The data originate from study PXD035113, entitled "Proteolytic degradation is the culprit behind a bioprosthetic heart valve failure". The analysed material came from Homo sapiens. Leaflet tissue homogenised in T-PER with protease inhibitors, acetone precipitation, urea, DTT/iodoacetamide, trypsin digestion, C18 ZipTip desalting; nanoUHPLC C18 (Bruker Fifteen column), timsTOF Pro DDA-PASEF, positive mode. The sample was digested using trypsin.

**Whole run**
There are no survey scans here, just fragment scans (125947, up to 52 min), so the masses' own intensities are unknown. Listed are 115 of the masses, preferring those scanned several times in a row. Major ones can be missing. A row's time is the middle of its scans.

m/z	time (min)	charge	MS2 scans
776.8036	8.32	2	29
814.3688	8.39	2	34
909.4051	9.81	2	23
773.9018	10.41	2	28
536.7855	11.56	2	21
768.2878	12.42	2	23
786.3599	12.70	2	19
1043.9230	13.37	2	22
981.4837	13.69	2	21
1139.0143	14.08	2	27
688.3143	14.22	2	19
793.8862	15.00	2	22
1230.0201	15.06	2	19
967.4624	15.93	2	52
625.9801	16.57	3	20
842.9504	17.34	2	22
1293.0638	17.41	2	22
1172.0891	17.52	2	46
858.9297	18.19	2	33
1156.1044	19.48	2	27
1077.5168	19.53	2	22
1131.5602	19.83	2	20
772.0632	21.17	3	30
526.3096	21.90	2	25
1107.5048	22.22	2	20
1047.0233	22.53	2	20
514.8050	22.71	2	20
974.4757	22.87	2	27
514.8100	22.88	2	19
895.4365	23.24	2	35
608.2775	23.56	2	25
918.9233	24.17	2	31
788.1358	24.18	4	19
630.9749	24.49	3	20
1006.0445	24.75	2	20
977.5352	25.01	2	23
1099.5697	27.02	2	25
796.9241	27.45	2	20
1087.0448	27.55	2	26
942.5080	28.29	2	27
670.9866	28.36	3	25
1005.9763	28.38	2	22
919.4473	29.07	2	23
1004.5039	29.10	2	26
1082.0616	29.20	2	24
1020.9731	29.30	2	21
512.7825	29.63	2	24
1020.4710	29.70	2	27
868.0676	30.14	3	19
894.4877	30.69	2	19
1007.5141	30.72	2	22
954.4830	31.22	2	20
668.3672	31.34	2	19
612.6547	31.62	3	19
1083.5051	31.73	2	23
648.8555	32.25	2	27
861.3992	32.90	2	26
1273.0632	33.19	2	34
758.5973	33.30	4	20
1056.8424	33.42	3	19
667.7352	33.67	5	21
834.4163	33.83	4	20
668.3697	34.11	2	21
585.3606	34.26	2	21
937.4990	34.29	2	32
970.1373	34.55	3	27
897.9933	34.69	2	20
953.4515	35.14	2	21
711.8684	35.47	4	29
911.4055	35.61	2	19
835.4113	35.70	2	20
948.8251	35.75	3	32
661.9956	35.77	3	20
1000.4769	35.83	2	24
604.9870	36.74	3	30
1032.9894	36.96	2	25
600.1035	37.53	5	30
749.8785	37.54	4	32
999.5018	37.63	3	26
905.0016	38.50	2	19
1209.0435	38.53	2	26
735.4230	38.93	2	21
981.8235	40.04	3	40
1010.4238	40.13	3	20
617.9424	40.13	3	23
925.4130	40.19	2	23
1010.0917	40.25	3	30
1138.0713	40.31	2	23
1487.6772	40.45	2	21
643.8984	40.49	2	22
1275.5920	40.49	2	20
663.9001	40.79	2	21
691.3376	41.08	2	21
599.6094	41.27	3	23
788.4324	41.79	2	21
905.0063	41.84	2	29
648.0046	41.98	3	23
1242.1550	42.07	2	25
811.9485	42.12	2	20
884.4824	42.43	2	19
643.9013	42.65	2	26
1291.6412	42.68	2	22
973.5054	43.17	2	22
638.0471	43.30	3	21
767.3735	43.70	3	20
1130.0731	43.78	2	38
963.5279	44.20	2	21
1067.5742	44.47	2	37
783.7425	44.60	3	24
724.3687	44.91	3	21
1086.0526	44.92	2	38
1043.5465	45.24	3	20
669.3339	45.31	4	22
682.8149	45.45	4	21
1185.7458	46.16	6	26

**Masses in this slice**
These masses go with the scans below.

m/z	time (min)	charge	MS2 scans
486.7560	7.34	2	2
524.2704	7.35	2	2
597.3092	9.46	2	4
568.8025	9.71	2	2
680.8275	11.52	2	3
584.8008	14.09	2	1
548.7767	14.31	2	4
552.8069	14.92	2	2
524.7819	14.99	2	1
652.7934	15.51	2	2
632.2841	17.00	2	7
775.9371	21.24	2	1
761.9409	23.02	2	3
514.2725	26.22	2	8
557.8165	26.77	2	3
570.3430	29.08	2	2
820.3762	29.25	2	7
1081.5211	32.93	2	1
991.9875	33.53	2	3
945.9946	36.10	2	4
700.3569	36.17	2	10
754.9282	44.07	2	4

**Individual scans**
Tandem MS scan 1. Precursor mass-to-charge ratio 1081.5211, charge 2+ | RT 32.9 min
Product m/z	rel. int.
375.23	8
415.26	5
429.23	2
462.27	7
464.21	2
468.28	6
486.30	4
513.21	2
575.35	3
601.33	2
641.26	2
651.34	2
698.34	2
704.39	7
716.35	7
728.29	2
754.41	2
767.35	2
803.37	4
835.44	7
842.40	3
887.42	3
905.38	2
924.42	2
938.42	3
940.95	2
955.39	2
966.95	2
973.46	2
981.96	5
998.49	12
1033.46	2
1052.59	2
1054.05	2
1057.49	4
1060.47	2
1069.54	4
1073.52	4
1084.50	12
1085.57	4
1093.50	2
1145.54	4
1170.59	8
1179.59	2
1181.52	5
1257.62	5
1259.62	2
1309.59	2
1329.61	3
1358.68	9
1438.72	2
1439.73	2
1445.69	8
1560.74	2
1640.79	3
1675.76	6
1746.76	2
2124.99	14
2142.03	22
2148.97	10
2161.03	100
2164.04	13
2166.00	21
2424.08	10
Annotated peaks: 375.23 is y3 +SLR, 462.27 is y4 +S, 575.35 is y5 +L, 704.39 is y6 +E, 835.44 is y7 +M, 998.49 is y8 +Y, 1069.54 is y9 +A, 1170.59 is y10 +T, 1257.62 is y11 +S, 1439.73 is y13-18, 842.40 is b15-17^2
Best hit: TMTRNTSISTAYMELSSLR
Confidence in the match: high
Alternative assignments: none in contention

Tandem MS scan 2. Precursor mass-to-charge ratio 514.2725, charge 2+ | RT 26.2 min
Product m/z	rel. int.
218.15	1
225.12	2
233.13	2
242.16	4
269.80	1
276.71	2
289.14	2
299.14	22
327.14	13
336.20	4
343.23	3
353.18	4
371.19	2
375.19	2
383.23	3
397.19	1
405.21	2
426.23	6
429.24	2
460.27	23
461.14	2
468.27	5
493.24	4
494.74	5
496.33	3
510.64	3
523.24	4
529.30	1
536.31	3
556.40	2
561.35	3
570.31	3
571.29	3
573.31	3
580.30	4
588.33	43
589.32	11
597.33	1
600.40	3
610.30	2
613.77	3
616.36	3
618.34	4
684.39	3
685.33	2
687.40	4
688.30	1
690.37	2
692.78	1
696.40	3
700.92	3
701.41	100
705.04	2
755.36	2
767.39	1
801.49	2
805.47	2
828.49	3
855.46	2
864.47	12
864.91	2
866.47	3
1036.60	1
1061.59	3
Annotated peaks: no ion series assigned
Best hit: unidentified

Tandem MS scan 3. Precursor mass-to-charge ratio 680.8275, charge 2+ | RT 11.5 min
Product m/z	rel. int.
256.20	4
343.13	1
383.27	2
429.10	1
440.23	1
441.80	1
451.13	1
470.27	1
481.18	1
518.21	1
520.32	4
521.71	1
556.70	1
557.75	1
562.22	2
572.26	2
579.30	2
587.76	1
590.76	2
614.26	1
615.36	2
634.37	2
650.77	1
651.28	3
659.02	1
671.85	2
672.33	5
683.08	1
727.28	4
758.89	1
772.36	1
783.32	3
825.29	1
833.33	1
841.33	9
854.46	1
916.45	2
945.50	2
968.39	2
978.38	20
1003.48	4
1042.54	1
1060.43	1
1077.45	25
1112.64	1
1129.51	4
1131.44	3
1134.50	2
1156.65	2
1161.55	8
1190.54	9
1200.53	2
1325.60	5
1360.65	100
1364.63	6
Annotated peaks: 727.28 is y6, 841.33 is y7 +N, 978.38 is y8 +H, 1077.45 is y9 +V, 1190.54 is y10 +I, 383.27 is b3 +[Carbamidomethyl]-LIV, 520.32 is b4 +H, 634.37 is b5 +N, 854.46 is b7 +GY, 1129.51 is b9 +C[Carbamidomethyl]D, 481.18 is y8-17^2, 1060.43 is y9-17, 256.20 is a2, 1360.65 is precursor
Best hit: [Carbamidomethyl]-LIVHNGYC[Carbamidomethyl]DGR
Confidence in the match: moderate
Alternative assignments: none in contention

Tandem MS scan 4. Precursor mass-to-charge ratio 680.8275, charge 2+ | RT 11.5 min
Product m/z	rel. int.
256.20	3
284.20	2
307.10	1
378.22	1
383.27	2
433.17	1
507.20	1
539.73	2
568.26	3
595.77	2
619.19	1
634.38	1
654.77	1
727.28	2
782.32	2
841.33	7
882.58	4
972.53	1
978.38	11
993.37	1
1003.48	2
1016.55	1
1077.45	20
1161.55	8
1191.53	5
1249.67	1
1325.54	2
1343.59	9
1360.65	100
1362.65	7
Annotated peaks: 507.20 is y4, 727.28 is y6 +GY, 841.33 is y7 +N, 978.38 is y8 +H, 1077.45 is y9 +V, 595.77 is y10^2 +I, 284.20 is b2 +[Carbamidomethyl]-LI, 383.27 is b3 +V, 634.38 is b5 +HN, 256.20 is a2, 1360.65 is precursor
Best hit: [Carbamidomethyl]-LIVHNGYC[Carbamidomethyl]DGR
Confidence in the match: moderate
Alternative assignments: none in contention

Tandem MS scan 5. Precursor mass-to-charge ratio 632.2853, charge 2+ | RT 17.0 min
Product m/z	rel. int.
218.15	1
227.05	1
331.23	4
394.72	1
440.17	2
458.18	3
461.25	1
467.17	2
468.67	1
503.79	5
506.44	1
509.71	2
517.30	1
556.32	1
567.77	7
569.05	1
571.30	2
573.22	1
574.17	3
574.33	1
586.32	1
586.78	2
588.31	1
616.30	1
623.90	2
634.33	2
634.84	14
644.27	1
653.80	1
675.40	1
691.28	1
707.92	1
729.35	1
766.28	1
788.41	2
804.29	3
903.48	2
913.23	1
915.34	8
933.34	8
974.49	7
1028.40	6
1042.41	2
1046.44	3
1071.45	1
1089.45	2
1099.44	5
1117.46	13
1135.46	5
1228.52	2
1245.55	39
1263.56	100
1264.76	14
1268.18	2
Annotated peaks: 218.15 is y2 +AK, 331.23 is y3 +L, 517.30 is y5 +AD, 788.41 is y7 +DR, 394.72 is y7^2, 974.49 is y9 +AD, 567.77 is y10^2 +C[Carbamidomethyl], 933.34 is b8, 467.17 is b8^2, 1046.44 is b9 +L, 1117.46 is b10 +A, 915.34 is b8-18, 1028.40 is b9-18, 1099.44 is b10-18, 1263.56 is precursor
Best hit: EC[Carbamidomethyl]ADDRADLAK
Confidence in the match: very high
Alternative assignments: none in contention

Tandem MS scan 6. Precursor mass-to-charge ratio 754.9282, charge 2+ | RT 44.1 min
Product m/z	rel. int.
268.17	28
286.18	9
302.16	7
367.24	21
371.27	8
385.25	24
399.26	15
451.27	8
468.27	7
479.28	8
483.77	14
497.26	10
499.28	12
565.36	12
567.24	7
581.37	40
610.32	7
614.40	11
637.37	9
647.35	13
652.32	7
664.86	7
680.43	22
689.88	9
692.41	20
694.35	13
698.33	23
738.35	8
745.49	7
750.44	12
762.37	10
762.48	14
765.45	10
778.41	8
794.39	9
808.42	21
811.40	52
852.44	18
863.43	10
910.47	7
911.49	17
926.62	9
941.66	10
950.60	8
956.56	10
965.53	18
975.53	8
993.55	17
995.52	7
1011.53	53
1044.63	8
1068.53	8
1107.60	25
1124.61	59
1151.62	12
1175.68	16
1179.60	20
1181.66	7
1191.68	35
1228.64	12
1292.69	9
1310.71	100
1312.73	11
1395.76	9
Annotated peaks: 698.33 is y5, 811.40 is y6 +L, 910.47 is y7 +V, 1011.53 is y8 +T, 1124.61 is y9 +L, 1310.71 is y11 +SV, 286.18 is b3 +VVS, 385.25 is b4 +V, 1191.68 is b11, 794.39 is y6-17, 497.26 is y8-18^2, 1107.60 is y9-17, 1292.69 is y11-18, 647.35 is y11-17^2, 268.17 is b3-18, 367.24 is b4-18, 581.37 is b6-18, 680.43 is b7-18, 399.26 is internal-VSVL
Best hit: VVSVLTVLHQDWL
Confidence in the match: very high
Alternative assignments: none in contention

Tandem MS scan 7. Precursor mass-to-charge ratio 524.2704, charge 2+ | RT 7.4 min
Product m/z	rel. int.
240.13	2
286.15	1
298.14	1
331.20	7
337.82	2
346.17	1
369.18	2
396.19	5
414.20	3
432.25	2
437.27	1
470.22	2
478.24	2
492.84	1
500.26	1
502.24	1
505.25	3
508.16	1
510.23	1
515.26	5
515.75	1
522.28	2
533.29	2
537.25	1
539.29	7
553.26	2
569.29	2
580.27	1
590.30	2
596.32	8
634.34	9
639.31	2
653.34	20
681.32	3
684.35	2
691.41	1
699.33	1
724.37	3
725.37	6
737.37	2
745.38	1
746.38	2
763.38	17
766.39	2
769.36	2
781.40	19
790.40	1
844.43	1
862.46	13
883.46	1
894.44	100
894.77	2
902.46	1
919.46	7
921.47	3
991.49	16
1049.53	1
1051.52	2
Annotated peaks: no ion series assigned
Best hit: none found

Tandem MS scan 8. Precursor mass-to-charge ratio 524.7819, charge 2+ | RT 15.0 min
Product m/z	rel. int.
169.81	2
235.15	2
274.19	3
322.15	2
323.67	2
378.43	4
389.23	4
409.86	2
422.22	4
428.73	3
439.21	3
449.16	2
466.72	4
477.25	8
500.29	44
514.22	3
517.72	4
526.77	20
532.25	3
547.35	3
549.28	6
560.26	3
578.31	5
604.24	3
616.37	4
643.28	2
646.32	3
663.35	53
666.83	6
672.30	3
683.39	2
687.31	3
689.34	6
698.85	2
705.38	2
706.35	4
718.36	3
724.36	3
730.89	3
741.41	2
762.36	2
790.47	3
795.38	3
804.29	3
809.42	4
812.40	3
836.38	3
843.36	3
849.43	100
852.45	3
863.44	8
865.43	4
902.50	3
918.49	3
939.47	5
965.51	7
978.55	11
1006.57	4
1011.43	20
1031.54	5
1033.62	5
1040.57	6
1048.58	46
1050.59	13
Annotated peaks: 274.19 is y2 +VR, 500.29 is y4 +PE, 663.35 is y5 +Y, 849.43 is y6 +W, 549.28 is b4, 323.67 is b5^2 +P, 646.32 is y5-17
Best hit: AKWYPEVR
Confidence in the match: very high
Alternative assignments: none in contention

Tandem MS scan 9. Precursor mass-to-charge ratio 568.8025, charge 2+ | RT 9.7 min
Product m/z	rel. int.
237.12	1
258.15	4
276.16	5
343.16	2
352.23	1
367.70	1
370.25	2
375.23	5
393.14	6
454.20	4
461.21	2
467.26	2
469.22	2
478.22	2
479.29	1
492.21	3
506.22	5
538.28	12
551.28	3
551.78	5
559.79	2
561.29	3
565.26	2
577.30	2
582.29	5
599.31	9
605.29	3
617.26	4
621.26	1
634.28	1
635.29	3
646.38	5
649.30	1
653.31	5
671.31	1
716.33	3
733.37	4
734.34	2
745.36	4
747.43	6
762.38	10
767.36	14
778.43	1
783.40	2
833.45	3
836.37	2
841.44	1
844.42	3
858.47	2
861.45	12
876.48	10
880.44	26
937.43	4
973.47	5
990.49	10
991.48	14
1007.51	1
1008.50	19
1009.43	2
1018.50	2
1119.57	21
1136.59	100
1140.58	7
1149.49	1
Annotated peaks: 276.16 is y2 +EK, 375.23 is y3 +V, 538.28 is y4 +Y, 653.31 is y5 +D, 767.36 is y6 +N, 880.44 is y7 +I, 1008.50 is y8 +Q, 370.25 is b3 +KQI, 599.31 is b5 +ND, 762.38 is b6 +Y, 861.45 is b7 +V, 990.49 is b8 +E, 258.15 is y2-18, 635.29 is y5-18, 991.48 is y8-17, 352.23 is b3-18, 467.26 is b4-17, 582.29 is b5-17, 745.36 is b6-17, 844.42 is b7-17, 973.47 is b8-17, 833.45 is a7, 559.79 is precursor-18^2, 1136.59 is precursor, 343.16 is internal-IND, 393.14 is internal-NDY, 492.21 is internal-NDYV, 506.22 is internal-INDY
Best hit: KQINDYVEK
Confidence in the match: very high
Alternative assignments: none in contention

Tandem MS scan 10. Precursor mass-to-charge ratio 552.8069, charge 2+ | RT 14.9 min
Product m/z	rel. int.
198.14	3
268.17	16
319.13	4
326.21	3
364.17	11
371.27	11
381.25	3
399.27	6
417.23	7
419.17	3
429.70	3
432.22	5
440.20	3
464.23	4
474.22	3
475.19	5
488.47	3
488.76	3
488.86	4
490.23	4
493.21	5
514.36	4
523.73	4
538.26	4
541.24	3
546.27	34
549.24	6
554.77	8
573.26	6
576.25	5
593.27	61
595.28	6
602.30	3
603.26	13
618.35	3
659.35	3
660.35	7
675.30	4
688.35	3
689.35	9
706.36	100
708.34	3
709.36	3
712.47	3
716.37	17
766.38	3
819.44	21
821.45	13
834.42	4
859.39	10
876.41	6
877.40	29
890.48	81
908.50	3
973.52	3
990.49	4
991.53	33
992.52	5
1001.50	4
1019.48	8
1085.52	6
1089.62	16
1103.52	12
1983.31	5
Annotated peaks: 364.17 is y3 +GC[Carbamidomethyl]K, 593.27 is y5 +TQ, 706.36 is y6 +I, 819.44 is y7 +I, 890.48 is y8 +A, 991.53 is y9 +T, 399.27 is b4, 475.19 is y4-17, 576.25 is y5-17, 688.35 is y6-18, 973.52 is y9-18, 268.17 is b3-18, 381.25 is b4-18, 371.27 is a4
Best hit: ITAIITQGC[Carbamidomethyl]K
Confidence in the match: very high
Alternative assignments: none in contention

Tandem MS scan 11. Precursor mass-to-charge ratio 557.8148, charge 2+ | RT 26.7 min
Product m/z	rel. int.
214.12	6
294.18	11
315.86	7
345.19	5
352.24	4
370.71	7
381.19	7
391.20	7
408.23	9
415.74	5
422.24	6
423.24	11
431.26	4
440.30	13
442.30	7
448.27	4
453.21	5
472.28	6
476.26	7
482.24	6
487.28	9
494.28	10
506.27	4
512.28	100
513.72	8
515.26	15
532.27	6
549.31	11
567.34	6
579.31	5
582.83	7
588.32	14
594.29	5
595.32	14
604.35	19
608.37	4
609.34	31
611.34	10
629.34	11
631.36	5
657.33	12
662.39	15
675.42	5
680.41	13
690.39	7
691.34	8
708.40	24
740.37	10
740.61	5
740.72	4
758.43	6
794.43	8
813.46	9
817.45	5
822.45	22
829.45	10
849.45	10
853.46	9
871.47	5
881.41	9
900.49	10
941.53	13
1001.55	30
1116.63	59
Annotated peaks: 829.45 is y7, 900.49 is y8 +A, 1001.55 is y9 +T, 494.28 is b5, 595.32 is b6 +T, 708.40 is b7 +L, 871.47 is b8 +Y, 370.71 is y6-18^2, 476.26 is b5-18, 690.39 is b7-18, 853.46 is b8-18, 680.41 is a7, 549.31 is precursor-17^2
Best hit: LTAAHTLYPK
Confidence in the match: very high
Alternative assignments: none in contention

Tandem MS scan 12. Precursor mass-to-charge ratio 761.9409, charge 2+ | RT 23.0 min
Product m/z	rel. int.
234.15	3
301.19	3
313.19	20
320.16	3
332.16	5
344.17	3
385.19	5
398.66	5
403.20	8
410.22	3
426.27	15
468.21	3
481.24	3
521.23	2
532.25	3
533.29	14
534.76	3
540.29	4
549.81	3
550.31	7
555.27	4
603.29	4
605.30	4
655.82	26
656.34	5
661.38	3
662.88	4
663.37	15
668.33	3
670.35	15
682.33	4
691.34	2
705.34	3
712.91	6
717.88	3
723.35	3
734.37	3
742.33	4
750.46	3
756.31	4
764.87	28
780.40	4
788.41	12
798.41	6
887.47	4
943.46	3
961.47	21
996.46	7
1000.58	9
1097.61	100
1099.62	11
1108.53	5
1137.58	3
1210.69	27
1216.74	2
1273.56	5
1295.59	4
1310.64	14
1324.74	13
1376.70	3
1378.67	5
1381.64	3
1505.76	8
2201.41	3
Annotated peaks: 788.41 is y6, 887.47 is y7 +V, 1000.58 is y8 +I, 1097.61 is y9 +P, 1210.69 is y10 +L, 1324.74 is y11 +N, 662.88 is y11^2, 313.19 is b3 +VVN, 426.27 is b4 +L, 1216.74 is b11
Best hit: VVNLPIVERPVC[Carbamidomethyl]K
Confidence in the match: high
Alternative assignments: VVNLPLVERPVC[Carbamidomethyl]K (very low)

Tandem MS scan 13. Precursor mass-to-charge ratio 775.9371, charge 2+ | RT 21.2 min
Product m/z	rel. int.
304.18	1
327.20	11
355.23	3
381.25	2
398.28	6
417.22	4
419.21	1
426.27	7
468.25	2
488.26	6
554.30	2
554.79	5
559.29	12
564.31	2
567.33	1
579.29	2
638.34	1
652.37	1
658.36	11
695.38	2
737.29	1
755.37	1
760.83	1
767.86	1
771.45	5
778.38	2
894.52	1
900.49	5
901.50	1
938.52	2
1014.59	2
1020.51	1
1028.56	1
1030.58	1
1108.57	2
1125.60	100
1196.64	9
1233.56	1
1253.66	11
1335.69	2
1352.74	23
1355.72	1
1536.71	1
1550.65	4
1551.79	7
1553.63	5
Annotated peaks: 417.22 is y3 +NQR, 488.26 is y4 +A, 559.29 is y5 +A, 658.36 is y6 +V, 771.45 is y7 +I, 900.49 is y8 +E, 1028.56 is y9 +Q, 1125.60 is y10 +P, 1196.64 is y11 +A, 1253.66 is y12 +G, 1352.74 is y13 +V, 355.23 is b4, 426.27 is b5 +A, 1108.57 is y10-17, 554.30 is y10-18^2, 554.79 is y10-17^2, 1335.69 is y13-17, 398.28 is a5, 327.20 is internal-VVGA, 468.25 is internal-PQEI
Best hit: VVVGAPQEIVAANQR
Confidence in the match: very high
Alternative assignments: none in contention

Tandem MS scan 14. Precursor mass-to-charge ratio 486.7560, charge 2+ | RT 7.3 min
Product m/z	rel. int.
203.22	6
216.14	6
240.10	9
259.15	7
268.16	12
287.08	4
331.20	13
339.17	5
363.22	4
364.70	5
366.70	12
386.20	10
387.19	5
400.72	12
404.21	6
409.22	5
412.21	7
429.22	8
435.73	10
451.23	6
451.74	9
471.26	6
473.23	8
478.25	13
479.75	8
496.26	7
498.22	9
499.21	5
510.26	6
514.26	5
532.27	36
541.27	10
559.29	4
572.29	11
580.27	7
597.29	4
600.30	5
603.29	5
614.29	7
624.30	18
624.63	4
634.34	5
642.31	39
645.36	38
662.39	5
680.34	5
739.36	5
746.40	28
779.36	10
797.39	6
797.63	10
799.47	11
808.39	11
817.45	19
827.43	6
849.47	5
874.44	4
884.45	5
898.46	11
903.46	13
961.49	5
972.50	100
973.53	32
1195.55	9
Annotated peaks: 331.20 is y3 +PSK, 634.34 is y6 +TTT, 451.23 is y9^2 +GVE[Dehydrated], 339.17 is b4, 541.27 is b6 +TT, 642.31 is b7 +T, 739.36 is b8 +P, 216.14 is y2-18, 884.45 is y9-17, 624.30 is b7-18, 808.39 is b9-18, 972.50 is precursor
Best hit: AGVE[Dehydrated]TTTPSK
Confidence in the match: moderate
Alternative assignments: none in contention

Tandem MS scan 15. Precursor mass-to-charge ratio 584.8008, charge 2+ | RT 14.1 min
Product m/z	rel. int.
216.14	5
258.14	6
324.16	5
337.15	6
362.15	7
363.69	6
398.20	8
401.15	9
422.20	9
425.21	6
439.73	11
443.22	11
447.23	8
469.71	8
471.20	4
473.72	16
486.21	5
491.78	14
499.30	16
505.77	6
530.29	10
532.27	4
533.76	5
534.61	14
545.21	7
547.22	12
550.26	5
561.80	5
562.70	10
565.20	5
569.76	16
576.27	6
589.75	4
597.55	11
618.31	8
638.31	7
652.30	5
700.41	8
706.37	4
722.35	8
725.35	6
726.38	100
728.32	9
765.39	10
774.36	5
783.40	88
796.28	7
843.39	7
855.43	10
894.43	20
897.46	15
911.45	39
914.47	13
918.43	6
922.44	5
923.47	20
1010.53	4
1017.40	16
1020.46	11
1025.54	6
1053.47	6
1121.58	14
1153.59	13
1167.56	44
Annotated peaks: 532.27 is y4, 726.38 is y6 +PP, 363.69 is y6^2, 783.40 is y7 +G, 911.45 is y8 +Q, 1010.53 is y9 +V, 505.77 is y9^2, 258.14 is b3 +SAV, 443.22 is b5 +QG, 765.39 is y7-18, 894.43 is y8-17, 447.23 is y8-18^2, 425.21 is b5-18, 324.16 is internal-PPE
Best hit: SAVQGPPERDL
Confidence in the match: very high
Alternative assignments: none in contention

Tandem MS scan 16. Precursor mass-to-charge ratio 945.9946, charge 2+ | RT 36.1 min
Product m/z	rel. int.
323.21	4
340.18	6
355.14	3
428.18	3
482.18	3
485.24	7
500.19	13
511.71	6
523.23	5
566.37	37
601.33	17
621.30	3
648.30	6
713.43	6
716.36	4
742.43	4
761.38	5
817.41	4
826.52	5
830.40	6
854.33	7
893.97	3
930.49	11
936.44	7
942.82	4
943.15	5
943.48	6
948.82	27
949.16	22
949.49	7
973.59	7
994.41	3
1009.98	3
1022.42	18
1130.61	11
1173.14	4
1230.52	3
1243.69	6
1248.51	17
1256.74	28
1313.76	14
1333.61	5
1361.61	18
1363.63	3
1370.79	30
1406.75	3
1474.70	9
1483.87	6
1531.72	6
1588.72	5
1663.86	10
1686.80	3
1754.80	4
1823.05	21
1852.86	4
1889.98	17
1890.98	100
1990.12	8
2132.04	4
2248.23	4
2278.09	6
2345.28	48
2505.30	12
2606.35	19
Annotated peaks: 601.33 is y6, 716.36 is y7 +D, 817.41 is y8 +T, 930.49 is y9 +L, 1130.61 is y11 +SI, 1243.69 is y12 +L, 1406.75 is y13 +Y, 1663.86 is y15 +QE, 485.24 is b4, 648.30 is b5 +Y, 761.38 is b6 +L, 830.40 is b7-18, 943.48 is b8-18, 1890.98 is precursor
Best hit: NIQEYLSILTDPDGKGK
Confidence in the match: high
Alternative assignments: none in contention

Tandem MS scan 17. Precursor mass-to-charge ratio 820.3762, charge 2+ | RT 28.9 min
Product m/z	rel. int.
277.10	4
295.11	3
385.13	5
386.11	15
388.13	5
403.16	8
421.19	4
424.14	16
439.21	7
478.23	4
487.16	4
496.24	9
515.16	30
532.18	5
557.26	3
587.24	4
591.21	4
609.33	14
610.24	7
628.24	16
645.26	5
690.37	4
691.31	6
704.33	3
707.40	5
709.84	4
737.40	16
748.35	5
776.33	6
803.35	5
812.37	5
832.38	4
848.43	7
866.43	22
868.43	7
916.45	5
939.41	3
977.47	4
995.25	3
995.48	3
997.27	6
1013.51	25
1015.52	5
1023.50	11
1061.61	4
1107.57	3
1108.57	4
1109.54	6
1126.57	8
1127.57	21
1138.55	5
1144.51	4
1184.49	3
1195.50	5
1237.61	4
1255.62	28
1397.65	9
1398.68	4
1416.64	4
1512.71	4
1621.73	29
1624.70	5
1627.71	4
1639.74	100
Annotated peaks: no ion series assigned
Best hit: not identified

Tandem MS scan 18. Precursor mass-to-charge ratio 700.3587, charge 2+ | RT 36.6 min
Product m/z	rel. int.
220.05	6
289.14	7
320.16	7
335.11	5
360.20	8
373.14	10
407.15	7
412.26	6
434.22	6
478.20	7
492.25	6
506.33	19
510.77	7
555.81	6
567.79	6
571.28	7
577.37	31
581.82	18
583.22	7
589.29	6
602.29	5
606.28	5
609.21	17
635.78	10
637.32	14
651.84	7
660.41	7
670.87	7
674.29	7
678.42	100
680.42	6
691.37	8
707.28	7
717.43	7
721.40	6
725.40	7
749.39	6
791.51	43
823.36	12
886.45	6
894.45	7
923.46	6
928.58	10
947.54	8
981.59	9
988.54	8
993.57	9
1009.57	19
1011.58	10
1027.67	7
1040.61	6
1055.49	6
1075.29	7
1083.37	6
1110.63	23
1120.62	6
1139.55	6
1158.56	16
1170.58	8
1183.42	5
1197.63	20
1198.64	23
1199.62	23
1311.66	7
Annotated peaks: 506.33 is y4, 577.37 is y5 +A, 678.42 is y6 +T, 791.51 is y7 +L, 1009.57 is y8 +W[Dioxidation], 1110.63 is y9 +T, 555.81 is y9^2, 1197.63 is y10 +S, 609.21 is b5, 823.36 is b7 +LT, 660.41 is y6-18, 373.14 is b4-18, 320.16 is internal-TAF, 407.15 is internal-STW[Dioxidation], 1198.64 is y10 iso1
Best hit: DSSTW[Dioxidation]LTAFVLK
Confidence in the match: high
Alternative assignments: none in contention

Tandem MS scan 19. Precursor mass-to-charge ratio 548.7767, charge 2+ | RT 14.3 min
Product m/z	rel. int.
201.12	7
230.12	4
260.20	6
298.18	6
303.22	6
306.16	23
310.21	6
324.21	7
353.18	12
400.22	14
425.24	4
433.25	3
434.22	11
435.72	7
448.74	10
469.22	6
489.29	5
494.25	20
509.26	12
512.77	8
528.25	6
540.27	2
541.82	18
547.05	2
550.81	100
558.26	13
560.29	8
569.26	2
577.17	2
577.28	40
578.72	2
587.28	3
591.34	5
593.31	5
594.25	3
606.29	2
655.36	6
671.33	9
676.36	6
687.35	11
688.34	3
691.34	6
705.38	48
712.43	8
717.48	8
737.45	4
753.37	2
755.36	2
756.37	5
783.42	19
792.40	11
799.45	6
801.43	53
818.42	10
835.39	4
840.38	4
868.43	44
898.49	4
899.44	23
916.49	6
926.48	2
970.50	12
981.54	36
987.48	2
Annotated peaks: 306.16 is y2 +MR, 577.28 is y5 +GVD, 705.38 is y6 +K, 353.18 is y6^2, 868.43 is y7 +Y, 676.36 is b6, 687.35 is y6-18, 688.34 is y6-17, 201.12 is a2, 540.27 is precursor-17^2, 400.22 is internal-KGVD
Best hit: DIYKGVDMR
Confidence in the match: very high
Alternative assignments: none in contention

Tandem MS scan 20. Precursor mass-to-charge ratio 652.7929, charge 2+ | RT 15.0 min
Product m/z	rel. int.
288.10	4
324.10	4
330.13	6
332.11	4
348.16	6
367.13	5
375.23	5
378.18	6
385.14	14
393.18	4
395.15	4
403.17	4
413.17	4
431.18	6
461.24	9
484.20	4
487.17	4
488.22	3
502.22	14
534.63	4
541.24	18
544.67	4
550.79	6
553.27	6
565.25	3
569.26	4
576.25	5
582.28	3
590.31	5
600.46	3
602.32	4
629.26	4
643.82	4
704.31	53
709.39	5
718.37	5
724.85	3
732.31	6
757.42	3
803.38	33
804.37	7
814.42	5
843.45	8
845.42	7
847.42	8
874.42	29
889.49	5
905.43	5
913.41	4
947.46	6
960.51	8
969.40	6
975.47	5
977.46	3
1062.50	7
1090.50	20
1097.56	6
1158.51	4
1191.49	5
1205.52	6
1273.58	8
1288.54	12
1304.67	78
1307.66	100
Annotated peaks: 378.18 is y3 +C[Carbamidomethyl]AK, 541.24 is y4 +Y, 704.31 is y5 +Y, 803.38 is y6 +V, 874.42 is y7 +A, 975.47 is y8 +T, 1090.50 is y9 +D, 330.13 is b3 +AE[Methyl]D, 431.18 is b4 +T, 502.22 is b5 +A, 413.17 is b4-18, 484.20 is b5-18, 487.17 is internal-YYC[Carbamidomethyl]
Best hit: AE[Methyl]DTAVYYC[Carbamidomethyl]AK
Confidence in the match: high
Alternative assignments: none in contention

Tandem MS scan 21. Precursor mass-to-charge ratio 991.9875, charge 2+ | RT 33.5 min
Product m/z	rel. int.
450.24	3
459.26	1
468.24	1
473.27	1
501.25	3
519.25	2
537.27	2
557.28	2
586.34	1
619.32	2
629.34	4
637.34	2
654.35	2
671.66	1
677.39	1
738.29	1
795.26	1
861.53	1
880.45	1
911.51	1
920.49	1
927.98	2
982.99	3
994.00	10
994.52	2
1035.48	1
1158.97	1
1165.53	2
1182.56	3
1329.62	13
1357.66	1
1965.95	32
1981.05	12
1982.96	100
Annotated peaks: 501.25 is y3 +YYR, 629.34 is y4 +K, 1035.48 is y8, 1182.56 is y9 +F, 1329.62 is y10 +F, 468.24 is b4, 654.35 is b6 +SV, 1165.53 is y9-17, 450.24 is b4-18, 537.27 is b5-18, 982.99 is precursor-18^2, 1982.96 is precursor
Best hit: EPIQSVFFFSGDKYYR
Confidence in the match: high
Alternative assignments: none in contention

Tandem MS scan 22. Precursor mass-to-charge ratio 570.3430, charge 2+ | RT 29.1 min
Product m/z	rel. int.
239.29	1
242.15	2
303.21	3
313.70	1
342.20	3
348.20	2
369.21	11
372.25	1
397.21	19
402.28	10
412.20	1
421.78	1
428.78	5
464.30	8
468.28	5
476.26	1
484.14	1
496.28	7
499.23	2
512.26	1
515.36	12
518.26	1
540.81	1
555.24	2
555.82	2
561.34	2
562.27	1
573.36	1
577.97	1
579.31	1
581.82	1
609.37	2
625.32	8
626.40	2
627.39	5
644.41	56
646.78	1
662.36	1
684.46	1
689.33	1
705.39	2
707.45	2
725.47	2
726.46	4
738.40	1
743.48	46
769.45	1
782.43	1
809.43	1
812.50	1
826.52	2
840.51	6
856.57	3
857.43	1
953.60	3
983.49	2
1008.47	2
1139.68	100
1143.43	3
Annotated peaks: 573.36 is y6, 644.41 is y7 +A, 743.48 is y8 +V, 856.57 is y9 +L, 626.40 is y7-18, 725.47 is y8-18
Best hit: WPLVAALLLGS
Confidence in the match: very high
Alternative assignments: none in contention

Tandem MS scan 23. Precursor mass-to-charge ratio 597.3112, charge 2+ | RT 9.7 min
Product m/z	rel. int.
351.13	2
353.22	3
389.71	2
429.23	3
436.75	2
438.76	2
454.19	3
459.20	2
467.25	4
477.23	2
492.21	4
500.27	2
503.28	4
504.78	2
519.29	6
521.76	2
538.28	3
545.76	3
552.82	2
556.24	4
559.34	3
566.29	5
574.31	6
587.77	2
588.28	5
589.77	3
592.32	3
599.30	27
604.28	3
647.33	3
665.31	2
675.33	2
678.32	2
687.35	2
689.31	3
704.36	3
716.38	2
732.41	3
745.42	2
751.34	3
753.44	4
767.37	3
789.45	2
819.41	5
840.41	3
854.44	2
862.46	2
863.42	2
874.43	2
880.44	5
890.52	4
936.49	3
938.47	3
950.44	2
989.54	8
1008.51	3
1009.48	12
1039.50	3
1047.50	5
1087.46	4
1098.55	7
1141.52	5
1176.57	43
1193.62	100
Annotated peaks: 538.28 is y4, 819.41 is b6, 1047.50 is b8 +VE, 1193.62 is precursor
Best hit: EQLREYVEK
Confidence in the match: very low
Alternative assignments: K[Carbamidomethyl]QINDYVEK (very low); [Carbamidomethyl]-KQINDYVEK (very low)

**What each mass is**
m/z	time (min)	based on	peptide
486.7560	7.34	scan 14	AGVE[Dehydrated]TTTPSK (uncertain)
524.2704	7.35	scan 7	unassigned
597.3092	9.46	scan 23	EQLREYVEK (only a guess)
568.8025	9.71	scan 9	KQINDYVEK
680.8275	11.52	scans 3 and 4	[Carbamidomethyl]-LIVHNGYC[Carbamidomethyl]DGR (uncertain)
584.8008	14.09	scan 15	SAVQGPPERDL
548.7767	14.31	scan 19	DIYKGVDMR
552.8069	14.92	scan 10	ITAIITQGC[Carbamidomethyl]K
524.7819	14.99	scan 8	AKWYPEVR
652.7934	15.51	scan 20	AE[Methyl]DTAVYYC[Carbamidomethyl]AK
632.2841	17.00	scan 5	EC[Carbamidomethyl]ADDRADLAK
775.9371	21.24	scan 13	VVVGAPQEIVAANQR
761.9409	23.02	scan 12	VVNLPIVERPVC[Carbamidomethyl]K
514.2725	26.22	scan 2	unassigned
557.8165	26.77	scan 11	LTAAHTLYPK
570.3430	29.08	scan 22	WPLVAALLLGS
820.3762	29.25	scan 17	unassigned
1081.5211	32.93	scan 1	TMTRNTSISTAYMELSSLR
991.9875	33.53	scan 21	EPIQSVFFFSGDKYYR
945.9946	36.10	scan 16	NIQEYLSILTDPDGKGK
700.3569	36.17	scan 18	DSSTW[Dioxidation]LTAFVLK
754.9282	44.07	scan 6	VVSVLTVLHQDWL